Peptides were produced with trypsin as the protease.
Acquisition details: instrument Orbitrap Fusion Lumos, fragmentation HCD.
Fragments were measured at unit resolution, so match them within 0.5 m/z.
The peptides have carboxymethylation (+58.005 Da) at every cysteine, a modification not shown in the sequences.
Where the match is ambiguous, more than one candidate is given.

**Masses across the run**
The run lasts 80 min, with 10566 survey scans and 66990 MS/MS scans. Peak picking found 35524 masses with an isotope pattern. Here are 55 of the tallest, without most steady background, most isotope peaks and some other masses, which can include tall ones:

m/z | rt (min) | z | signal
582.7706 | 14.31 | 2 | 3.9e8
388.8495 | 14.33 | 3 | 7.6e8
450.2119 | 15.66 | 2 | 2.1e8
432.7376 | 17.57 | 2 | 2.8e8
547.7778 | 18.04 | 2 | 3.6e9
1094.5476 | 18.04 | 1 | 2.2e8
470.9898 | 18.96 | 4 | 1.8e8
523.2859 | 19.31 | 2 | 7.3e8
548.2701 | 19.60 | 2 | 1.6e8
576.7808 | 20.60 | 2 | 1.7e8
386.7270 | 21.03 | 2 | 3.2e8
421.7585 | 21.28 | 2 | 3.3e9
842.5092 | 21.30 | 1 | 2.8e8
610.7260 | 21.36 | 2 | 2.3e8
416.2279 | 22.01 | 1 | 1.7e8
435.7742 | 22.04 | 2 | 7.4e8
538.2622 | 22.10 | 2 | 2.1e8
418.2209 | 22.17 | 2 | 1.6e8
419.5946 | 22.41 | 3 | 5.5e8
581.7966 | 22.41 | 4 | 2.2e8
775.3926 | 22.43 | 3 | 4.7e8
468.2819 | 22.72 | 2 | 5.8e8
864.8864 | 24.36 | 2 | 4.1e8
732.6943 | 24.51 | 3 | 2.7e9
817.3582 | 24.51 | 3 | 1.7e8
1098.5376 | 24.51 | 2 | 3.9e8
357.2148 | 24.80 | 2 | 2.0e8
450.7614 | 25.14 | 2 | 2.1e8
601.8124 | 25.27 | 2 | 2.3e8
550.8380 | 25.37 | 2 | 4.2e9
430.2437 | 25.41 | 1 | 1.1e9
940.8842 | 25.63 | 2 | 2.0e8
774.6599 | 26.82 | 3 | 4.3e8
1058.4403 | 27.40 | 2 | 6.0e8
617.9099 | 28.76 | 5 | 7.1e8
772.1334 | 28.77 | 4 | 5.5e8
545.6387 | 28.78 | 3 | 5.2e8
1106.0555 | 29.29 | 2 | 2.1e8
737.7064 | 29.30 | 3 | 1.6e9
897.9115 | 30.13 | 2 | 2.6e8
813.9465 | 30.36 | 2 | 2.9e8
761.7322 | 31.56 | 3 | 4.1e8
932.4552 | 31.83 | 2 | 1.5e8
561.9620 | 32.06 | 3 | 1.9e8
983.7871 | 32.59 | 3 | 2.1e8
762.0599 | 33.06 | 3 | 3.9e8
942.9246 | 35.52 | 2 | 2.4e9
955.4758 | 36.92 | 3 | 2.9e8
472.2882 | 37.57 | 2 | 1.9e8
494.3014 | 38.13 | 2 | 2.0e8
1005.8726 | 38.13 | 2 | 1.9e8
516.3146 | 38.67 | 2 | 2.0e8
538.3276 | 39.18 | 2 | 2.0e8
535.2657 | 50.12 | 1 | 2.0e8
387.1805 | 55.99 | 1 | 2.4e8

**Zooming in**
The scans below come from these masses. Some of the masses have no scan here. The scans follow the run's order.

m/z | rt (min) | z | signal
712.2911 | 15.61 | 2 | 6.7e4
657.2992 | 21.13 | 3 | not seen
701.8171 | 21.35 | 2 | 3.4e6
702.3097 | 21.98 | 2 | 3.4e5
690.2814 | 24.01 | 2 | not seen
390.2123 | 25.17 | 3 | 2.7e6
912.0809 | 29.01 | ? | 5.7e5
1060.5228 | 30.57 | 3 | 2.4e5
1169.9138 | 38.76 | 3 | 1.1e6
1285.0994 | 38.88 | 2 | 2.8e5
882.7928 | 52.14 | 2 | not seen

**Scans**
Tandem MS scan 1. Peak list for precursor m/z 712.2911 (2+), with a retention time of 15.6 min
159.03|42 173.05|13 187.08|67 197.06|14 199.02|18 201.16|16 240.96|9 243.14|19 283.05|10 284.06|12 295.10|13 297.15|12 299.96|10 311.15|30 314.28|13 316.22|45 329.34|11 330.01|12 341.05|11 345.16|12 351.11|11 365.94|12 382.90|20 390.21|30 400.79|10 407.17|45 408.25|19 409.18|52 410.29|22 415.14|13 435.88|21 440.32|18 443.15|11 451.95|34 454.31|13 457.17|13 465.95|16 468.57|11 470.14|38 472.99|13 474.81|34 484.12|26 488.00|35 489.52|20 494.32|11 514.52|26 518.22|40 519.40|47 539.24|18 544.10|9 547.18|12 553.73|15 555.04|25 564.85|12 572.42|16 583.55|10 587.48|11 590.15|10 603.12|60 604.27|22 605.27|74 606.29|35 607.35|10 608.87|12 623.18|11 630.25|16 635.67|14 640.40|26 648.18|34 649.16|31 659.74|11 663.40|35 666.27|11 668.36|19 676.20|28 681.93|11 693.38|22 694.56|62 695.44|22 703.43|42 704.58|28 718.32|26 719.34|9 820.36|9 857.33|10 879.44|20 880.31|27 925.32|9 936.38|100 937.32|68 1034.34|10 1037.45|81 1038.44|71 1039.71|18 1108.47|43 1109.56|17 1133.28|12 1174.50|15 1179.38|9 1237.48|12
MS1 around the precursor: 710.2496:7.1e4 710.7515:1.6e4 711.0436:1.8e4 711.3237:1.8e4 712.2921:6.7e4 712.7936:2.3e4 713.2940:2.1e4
Fragment matches: 390.21 y3, 718.32 y6, 879.44 y7, 440.32 y7^2, 936.38 y8, 1037.45 y9, 1108.47 y10, 1237.48 y11, 187.08 b2, 316.22 b3, 1034.34 b10, 470.14 b5-H2O, 159.03 a2, 519.40 y4 or y9^2, 703.43 precursor-H2O^2, 719.34 y6 isotope, 937.32 y8 isotope, 1109.56 y10 isotope
Candidate peptides: {"GEEATGCAQESQR": "99%"}

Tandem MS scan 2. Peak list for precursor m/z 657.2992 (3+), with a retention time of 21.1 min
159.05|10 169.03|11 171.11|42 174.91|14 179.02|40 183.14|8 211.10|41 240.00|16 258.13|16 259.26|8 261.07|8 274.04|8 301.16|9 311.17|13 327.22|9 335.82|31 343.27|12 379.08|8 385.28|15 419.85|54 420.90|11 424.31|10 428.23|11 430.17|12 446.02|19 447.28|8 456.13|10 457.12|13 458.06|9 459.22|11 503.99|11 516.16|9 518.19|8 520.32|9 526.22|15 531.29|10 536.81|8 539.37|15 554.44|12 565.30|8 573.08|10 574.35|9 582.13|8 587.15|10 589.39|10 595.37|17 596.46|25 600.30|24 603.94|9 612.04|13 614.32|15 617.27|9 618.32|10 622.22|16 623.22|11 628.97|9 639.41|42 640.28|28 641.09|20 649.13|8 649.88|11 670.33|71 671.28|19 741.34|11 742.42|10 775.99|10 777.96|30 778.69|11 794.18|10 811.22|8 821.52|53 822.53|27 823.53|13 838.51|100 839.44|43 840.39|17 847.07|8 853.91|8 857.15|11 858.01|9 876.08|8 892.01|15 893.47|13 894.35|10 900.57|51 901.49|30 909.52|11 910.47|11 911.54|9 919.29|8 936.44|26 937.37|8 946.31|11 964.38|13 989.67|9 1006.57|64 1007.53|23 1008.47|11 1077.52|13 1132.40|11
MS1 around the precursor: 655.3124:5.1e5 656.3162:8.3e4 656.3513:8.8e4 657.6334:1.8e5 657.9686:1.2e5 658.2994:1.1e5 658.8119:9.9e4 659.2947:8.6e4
Fragment matches: 670.33 y5, 335.82 y5^2, 741.34 y6, 838.51 y7, 419.85 y7^2, 909.52 y8, 1006.57 y9, 1077.52 y10, 539.37 y10^2, 777.96 y15^2, 821.52 y16^2, 857.15 y17^2, 900.57 y18^2, 171.11 b2, 258.13 b3, 617.27 b8, 893.47 b10, 447.28 b10^2, 964.38 b11, 531.29 b12^2, 1132.40 b13, 311.17 b4-H2O, 671.28 y5 isotope, 839.44 y7 isotope, 894.35 b10 isotope, 1007.53 y9 isotope
Candidate peptides: {"VASASGGSCDAPAPAPFNHR": "99%"}

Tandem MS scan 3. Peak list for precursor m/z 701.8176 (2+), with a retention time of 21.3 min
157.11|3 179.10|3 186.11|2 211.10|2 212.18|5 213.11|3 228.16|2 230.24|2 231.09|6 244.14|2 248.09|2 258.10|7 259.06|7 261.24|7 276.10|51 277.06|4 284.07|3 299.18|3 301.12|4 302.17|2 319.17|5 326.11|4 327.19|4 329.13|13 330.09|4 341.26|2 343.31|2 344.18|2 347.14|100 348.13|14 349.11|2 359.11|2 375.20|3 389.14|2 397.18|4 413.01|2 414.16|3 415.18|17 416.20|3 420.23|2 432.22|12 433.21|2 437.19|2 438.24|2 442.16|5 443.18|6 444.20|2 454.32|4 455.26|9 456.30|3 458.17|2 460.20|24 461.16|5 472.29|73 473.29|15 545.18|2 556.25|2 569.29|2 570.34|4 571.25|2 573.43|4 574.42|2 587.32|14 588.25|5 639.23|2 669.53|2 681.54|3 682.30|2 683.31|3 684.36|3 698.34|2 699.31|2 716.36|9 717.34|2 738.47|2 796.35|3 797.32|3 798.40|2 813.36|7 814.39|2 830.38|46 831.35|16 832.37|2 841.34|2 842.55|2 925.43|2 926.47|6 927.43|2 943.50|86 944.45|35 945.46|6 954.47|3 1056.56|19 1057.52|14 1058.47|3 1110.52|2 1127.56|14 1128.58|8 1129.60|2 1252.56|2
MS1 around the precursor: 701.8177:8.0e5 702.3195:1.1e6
Fragment matches: 261.24 y2, 375.20 y3, 472.29 y4, 587.32 y5, 716.36 y6, 830.38 y7, 943.50 y8, 1056.56 y9, 1127.56 y10, 276.10 b2, 347.14 b3, 460.20 b4, 573.43 b5, 454.32 y4-H2O, 455.26 y4-NH3, 570.34 y5-NH3, 698.34 y6-H2O, 699.31 y6-NH3, 813.36 y7-NH3, 925.43 y8-H2O, 926.47 y8-NH3, 258.10 b2-H2O, 329.13 b3-H2O, 442.16 b4-H2O, 443.18 b4-NH3, 556.25 b5-NH3, 248.09 a2, 319.17 a3, 432.22 a4, 444.20 b4-NH3 isotope, 456.30 y4-NH3 isotope, 461.16 b4 isotope, 473.29 y4 isotope, 574.42 b5 isotope, 588.25 y5 isotope, 717.34 y6 isotope, 814.39 y7-NH3 isotope, 831.35 y7 isotope, 927.43 y8-NH3 isotope, 944.45 y8 isotope, 1057.52 y9 isotope, 1128.58 y10 isotope
Candidate peptides: {"CNAIINEDPNNK": "99%"}

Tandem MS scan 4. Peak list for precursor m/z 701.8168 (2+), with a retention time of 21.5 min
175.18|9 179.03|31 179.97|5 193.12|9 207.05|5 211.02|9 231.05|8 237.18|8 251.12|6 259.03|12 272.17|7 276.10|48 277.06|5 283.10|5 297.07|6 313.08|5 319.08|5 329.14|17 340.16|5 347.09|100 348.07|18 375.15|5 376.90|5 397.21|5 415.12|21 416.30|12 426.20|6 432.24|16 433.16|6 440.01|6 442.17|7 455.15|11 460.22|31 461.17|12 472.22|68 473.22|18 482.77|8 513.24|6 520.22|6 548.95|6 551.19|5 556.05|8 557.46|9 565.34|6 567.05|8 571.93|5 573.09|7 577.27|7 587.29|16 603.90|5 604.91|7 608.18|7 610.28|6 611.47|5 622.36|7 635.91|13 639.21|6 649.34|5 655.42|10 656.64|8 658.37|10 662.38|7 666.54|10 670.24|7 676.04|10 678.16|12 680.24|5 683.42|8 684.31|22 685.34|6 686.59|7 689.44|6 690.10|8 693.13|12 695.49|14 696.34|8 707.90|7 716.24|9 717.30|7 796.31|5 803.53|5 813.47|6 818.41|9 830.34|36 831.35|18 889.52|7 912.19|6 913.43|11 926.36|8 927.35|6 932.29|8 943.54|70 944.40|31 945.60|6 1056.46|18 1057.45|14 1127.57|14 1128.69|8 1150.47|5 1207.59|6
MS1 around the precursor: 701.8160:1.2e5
The same precursor as scan 3 and at about the same time. Shared peaks include scan 3's y3, y4, y5, y6, y7, y8, y9 and y10.
Fragment matches: 375.15 y3, 472.22 y4, 587.29 y5, 716.24 y6, 830.34 y7, 943.54 y8, 1056.46 y9, 1127.57 y10, 276.10 b2, 347.09 b3, 460.22 b4, 455.15 y4-NH3, 259.03 b2-NH3, 329.14 b3-H2O, 442.17 b4-H2O, 670.24 b6-NH3, 913.43 b8-H2O, 319.08 a3, 432.24 a4, 693.13 precursor-H2O^2, 461.17 b4 isotope, 473.22 y4 isotope, 831.35 y7 isotope, 944.40 y8 isotope, 1057.45 y9 isotope, 1128.69 y10 isotope
Candidate peptides: {"CNAIINEDPNNK": "99%"}

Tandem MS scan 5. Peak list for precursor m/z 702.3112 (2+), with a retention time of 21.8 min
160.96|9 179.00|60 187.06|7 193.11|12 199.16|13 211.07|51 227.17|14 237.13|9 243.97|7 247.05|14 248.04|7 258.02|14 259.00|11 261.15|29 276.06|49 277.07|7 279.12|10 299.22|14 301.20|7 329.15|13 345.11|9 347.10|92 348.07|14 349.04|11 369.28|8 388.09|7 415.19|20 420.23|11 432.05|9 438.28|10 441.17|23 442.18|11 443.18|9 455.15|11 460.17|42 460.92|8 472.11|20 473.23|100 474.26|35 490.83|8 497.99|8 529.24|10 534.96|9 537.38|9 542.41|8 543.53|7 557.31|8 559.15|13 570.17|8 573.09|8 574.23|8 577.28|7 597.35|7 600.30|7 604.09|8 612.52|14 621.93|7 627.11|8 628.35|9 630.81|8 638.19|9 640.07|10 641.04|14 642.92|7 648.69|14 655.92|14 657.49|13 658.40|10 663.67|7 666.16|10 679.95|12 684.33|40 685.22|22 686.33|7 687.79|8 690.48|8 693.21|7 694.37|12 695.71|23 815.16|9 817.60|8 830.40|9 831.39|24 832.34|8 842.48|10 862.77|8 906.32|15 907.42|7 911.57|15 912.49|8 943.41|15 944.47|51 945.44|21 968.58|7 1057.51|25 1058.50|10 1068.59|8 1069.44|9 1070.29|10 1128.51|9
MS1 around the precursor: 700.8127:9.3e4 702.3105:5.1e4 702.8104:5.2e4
Against scan 3, this peptide measures about 0.99 Da heavier. The peaks in common include that scan's b2, b3, b4 and y2.
Fragment matches: 261.15 y2, 473.23 y4, 831.39 y7, 944.47 y8, 1057.51 y9, 529.24 y9^2, 1128.51 y10, 621.93 y11^2, 276.06 b2, 347.10 b3, 460.17 b4, 570.17 y5-H2O, 258.02 b2-H2O, 329.15 b3-H2O, 693.21 precursor-H2O^2, 474.26 y4 isotope, 832.34 y7 isotope, 945.44 y8 isotope, 1058.50 y9 isotope
Candidate peptides: {"CNAIINEDPN(+0.98)NK": "85%", "CNAIINEDPNN(+0.98)K": "5%"}

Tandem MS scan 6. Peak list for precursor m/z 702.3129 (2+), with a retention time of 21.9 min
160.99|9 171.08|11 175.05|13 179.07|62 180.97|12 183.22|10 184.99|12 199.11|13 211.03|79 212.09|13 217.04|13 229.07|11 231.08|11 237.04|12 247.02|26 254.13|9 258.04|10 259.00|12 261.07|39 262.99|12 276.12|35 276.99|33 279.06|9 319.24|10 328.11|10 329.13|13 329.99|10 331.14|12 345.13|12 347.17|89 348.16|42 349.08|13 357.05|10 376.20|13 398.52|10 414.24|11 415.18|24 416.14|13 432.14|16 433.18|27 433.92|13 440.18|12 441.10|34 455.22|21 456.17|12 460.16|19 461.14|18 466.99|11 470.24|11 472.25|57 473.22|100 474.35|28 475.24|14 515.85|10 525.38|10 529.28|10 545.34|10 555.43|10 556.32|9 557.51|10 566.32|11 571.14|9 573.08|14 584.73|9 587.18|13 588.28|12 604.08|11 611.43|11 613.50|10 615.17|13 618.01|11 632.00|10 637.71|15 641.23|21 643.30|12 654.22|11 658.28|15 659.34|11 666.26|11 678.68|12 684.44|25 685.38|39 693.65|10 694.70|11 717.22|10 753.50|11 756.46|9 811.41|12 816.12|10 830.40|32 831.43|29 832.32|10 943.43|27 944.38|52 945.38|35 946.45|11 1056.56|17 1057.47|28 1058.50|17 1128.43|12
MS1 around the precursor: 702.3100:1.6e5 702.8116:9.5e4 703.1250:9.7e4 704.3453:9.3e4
The same precursor as scan 5 and at about the same time. The peaks in common include that scan's b2, b3, b4, y2, y4, y8, y9 and y9^2.
Fragment matches: 261.07 y2, 376.20 y3, 473.22 y4, 588.28 y5, 717.22 y6, 944.38 y8, 1057.47 y9, 529.28 y9^2, 276.12 b2, 347.17 b3, 460.16 b4, 455.22 y4-H2O, 258.04 b2-H2O, 259.00 b2-NH3, 329.13 b3-H2O, 432.14 a4, 474.35 y4 isotope, 945.38 y8 isotope, 1058.50 y9 isotope
Candidate peptides: {"CNAIINEDPN(+0.98)NK": "85%", "CNAIINEDPNN(+0.98)K": "15%"}

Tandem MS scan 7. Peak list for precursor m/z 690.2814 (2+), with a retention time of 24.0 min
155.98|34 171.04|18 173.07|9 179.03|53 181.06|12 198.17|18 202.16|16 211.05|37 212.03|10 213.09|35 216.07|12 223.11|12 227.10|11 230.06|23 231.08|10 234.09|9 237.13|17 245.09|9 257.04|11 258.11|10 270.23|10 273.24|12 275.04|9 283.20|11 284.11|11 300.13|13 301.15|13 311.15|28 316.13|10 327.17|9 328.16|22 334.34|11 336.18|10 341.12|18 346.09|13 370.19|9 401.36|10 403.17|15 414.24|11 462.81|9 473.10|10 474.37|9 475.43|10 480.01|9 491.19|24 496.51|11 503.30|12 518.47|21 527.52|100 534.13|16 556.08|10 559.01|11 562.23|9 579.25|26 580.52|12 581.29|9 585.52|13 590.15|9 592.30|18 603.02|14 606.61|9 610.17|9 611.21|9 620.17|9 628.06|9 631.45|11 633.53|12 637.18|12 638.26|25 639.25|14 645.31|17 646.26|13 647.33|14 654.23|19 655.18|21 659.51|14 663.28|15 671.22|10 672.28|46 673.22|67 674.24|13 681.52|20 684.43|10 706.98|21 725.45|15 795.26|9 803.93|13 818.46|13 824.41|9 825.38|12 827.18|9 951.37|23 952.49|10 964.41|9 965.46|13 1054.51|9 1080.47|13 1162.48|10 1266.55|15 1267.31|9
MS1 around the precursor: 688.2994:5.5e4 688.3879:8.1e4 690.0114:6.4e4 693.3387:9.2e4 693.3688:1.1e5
Fragment matches: 336.18 y2, 579.25 y4, 951.37 y7, 1080.47 y8, 1266.55 y10, 171.04 b2, 300.13 b3, 673.22 b6, 655.18 b6-H2O, 681.52 precursor-H2O^2, 674.24 b6 isotope, 952.49 y7 isotope
Candidate peptides: {"LGEEDEQGWCR": "90%"}

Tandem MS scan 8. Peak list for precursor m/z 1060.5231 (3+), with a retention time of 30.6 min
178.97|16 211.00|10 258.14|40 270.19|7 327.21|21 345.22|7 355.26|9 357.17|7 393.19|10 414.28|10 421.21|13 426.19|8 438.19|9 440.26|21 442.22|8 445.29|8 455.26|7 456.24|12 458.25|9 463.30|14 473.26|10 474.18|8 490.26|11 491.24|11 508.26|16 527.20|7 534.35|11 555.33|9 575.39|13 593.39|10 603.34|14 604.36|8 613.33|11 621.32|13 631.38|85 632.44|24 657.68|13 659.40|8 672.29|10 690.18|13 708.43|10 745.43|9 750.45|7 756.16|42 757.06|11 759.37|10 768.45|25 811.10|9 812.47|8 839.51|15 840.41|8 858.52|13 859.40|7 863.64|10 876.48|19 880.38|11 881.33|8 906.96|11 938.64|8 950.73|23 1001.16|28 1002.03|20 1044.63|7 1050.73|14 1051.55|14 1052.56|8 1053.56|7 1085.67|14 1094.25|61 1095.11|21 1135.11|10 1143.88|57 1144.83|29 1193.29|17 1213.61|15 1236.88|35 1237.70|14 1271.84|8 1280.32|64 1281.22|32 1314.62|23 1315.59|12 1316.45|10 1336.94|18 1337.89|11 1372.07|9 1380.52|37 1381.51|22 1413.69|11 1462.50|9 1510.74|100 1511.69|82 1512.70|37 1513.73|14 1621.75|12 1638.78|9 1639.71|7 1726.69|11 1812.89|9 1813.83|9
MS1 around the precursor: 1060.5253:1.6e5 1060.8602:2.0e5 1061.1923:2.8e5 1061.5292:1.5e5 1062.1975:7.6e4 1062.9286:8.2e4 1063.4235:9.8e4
Fragment matches: 463.30 y4, 534.35 y5, 631.38 y6, 768.45 y7, 839.51 y8, 938.64 y9, 527.20 y10^2, 1213.61 y11, 1314.62 y12, 1413.69 y13, 1510.74 y14, 756.16 y14^2, 1638.78 y15, 863.64 y16^2, 1812.89 y17, 906.96 y17^2, 950.73 y18^2, 1001.16 y19^2, 1050.73 y20^2, 1094.25 y21^2, 1143.88 y22^2, 1193.29 y23^2, 1236.88 y24^2, 1280.32 y25^2, 1336.94 y26^2, 1380.52 y27^2, 258.14 b3, 421.21 b4, 508.26 b5, 621.32 b6, 708.43 b7, 345.22 y3-NH3, 445.29 y4-H2O, 613.33 y6-H2O, 750.45 y7-H2O, 1621.75 y15-NH3, 490.26 b5-H2O, 603.34 b6-H2O, 876.48 b9-H2O, 393.19 a4, 632.44 y6 isotope, 840.41 y8 isotope, 1315.59 y12 isotope, 1511.69 y14 isotope, 1639.71 y15 isotope, 1813.83 y17 isotope
Candidate peptides: {"SGLYSLSSVVSVTSSSQPVTCNVAHPATNTK": "99%"}

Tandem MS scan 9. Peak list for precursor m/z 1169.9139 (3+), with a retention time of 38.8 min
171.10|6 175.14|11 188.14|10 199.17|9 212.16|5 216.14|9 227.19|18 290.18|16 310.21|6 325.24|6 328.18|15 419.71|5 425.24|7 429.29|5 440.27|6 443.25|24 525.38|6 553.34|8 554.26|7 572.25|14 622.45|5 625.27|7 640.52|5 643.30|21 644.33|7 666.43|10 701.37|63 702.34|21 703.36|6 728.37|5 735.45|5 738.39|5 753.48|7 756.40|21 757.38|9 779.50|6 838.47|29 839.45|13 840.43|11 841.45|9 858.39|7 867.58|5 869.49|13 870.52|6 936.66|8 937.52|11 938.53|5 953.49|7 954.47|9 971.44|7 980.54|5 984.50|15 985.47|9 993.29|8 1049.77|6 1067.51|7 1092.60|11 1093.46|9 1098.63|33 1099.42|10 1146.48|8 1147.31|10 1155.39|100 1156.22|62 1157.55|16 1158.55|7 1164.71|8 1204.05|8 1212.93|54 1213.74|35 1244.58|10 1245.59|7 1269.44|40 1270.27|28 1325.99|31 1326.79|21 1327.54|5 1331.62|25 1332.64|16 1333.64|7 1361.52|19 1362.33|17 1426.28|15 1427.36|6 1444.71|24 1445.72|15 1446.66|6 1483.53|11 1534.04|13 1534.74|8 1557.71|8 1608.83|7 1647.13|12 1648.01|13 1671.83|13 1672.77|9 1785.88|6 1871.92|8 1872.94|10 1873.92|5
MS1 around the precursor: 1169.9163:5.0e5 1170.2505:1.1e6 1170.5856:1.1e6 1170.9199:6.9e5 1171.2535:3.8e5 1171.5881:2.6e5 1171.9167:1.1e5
Fragment matches: 175.14 y1, 290.18 y2, 701.37 y6, 838.47 y7, 419.71 y7^2, 937.52 y8, 1157.55 y10, 1244.58 y11, 1331.62 y12, 666.43 y12^2, 1444.71 y13, 1557.71 y14, 779.50 y14^2, 1671.83 y15, 1871.92 y17, 936.66 y17^2, 993.29 y18^2, 1049.77 y19^2, 1155.39 y21^2, 1212.93 y22^2, 1269.44 y23^2, 1325.99 y24^2, 1361.52 y25^2, 1483.53 y27^2, 1534.04 y28^2, 1647.13 y30^2, 1098.63 y30^3, 216.14 b2, 858.39 b8, 971.44 b9, 199.17 b2-NH3, 425.24 b4-NH3, 953.49 b9-H2O, 954.47 b9-NH3, 1067.51 b10-NH3, 188.14 a2, 1608.83 a15, 984.50 y18-NH3^2 or y18-H2O^2, 702.34 y6 isotope, 839.45 y7 isotope, 938.53 y8 isotope, 1158.55 y10 isotope, 1245.59 y11 isotope, 1332.64 y12 isotope, 1445.72 y13 isotope, 1672.77 y15 isotope, 1872.94 y17 isotope
Candidate peptides: {"NTPETDEALIDPNILSLNILSSGYVHPAQDDR": "99%"}

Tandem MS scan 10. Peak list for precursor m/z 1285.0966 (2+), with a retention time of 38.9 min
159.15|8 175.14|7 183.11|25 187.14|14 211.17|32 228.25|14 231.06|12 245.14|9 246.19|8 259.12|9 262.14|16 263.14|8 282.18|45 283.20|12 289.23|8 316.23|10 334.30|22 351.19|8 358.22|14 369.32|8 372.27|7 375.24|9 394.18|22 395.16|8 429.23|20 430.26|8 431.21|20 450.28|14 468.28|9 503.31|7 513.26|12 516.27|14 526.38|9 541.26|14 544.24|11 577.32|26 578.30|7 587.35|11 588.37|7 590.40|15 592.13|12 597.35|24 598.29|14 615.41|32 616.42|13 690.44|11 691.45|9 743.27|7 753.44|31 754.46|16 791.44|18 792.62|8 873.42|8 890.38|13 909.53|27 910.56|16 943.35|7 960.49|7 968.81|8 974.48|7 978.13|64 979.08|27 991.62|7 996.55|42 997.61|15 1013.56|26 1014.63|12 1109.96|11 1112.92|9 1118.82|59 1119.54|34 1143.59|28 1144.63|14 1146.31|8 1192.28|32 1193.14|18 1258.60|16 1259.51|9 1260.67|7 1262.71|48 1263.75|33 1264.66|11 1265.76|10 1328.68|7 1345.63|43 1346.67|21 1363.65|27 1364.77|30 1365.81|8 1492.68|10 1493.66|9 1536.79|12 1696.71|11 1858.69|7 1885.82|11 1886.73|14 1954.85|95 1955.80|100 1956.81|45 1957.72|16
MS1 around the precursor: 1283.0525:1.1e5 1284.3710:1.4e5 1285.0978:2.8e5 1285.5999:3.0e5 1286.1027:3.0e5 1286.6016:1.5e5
Fragment matches: 246.19 y2, 577.32 y5, 690.44 y6, 791.44 y7, 890.38 y8, 991.62 y9, 1262.71 y12, 1363.65 y13, 1696.71 y16, 1954.85 y18, 978.13 y18^2, 1013.56 y19^2, 1118.82 y21^2, 1192.28 y22^2, 187.14 b2, 334.30 b3, 431.21 b4, 544.24 b5, 615.41 b6, 873.42 b8, 228.25 y2-H2O, 503.31 y4-NH3, 974.48 y9-NH3, 316.23 b3-H2O, 526.38 b5-H2O, 597.35 b6-H2O, 159.15 a2, 516.27 a5, 587.35 a6, 578.30 y5 isotope, 616.42 b6 isotope, 792.62 y7 isotope, 1263.75 y12 isotope, 1955.80 y18 isotope
Candidate peptides: {"SVFPLAPCCGDTPSSTVTLGCLVK": "99%"}

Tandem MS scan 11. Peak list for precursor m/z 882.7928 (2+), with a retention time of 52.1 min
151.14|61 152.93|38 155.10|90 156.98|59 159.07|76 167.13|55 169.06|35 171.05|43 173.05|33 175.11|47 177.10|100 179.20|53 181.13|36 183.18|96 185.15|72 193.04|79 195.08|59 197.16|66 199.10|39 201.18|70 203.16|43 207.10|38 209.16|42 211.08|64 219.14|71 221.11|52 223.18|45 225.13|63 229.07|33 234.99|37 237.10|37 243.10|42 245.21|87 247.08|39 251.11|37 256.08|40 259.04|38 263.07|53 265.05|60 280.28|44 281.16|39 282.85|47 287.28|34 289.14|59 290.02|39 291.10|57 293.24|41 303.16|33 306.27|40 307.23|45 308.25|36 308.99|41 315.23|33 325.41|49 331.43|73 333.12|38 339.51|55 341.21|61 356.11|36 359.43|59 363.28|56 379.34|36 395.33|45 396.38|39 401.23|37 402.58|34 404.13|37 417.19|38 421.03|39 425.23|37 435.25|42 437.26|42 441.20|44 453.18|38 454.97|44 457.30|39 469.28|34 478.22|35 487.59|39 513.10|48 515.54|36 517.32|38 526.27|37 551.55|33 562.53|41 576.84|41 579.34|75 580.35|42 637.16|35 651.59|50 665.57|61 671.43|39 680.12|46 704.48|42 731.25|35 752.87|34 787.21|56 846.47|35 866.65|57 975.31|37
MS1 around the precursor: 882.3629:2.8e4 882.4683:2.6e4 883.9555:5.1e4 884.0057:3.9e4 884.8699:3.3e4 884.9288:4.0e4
Fragment matches: no ion series assigned
Candidate peptides: no confident match

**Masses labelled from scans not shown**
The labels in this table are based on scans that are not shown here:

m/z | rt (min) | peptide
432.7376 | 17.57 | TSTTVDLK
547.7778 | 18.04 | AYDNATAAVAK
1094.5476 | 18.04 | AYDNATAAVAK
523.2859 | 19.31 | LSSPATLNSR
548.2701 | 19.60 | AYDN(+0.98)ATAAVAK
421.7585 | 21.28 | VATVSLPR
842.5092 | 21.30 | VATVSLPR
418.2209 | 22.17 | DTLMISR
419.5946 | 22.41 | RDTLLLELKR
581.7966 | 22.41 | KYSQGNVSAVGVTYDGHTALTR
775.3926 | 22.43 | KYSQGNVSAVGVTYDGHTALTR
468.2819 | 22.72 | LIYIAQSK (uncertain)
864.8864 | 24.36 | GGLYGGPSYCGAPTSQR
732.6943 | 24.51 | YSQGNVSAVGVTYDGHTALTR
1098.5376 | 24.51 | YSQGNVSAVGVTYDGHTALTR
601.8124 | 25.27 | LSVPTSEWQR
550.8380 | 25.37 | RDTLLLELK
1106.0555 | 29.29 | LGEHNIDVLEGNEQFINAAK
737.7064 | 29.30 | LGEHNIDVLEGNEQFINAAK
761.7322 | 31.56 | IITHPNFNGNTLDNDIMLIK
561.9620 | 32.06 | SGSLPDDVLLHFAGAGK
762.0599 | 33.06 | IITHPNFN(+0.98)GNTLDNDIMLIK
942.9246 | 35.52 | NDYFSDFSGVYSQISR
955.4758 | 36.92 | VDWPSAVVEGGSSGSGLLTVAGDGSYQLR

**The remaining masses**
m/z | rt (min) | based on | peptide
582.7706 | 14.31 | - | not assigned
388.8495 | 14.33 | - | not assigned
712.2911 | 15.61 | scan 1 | GEEATGCAQESQR
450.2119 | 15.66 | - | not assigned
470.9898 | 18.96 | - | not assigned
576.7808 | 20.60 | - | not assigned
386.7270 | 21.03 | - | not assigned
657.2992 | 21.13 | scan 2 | VASASGGSCDAPAPAPFNHR
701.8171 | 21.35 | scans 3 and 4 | CNAIINEDPNNK
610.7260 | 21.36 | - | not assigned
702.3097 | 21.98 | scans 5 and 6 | CNAIINEDPN(+0.98)NK (site uncertain)
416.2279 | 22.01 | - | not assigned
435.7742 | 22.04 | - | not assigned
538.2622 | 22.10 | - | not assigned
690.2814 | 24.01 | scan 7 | LGEEDEQGWCR
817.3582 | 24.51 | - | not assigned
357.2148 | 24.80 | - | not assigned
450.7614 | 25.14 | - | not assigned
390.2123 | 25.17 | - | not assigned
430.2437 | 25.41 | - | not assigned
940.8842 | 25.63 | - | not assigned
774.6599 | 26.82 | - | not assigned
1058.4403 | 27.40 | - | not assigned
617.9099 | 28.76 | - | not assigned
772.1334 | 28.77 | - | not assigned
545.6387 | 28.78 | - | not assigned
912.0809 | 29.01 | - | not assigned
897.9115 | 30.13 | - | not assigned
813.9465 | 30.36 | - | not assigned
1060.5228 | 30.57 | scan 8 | SGLYSLSSVVSVTSSSQPVTCNVAHPATNTK
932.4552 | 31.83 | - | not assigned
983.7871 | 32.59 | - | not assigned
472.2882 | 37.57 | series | probably a PEG-type polymer or detergent, in a series with steps of C2H4O
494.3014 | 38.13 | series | probably a PEG-type polymer or detergent, in a series with steps of C2H4O
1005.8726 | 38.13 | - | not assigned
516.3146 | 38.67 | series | probably a PEG-type polymer or detergent, in a series with steps of C2H4O
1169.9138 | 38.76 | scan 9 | NTPETDEALIDPNILSLNILSSGYVHPAQDDR
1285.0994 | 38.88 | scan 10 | SVFPLAPCCGDTPSSTVTLGCLVK
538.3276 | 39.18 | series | probably a PEG-type polymer or detergent, in a series with steps of C2H4O
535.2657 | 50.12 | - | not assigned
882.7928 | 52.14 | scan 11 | not assigned
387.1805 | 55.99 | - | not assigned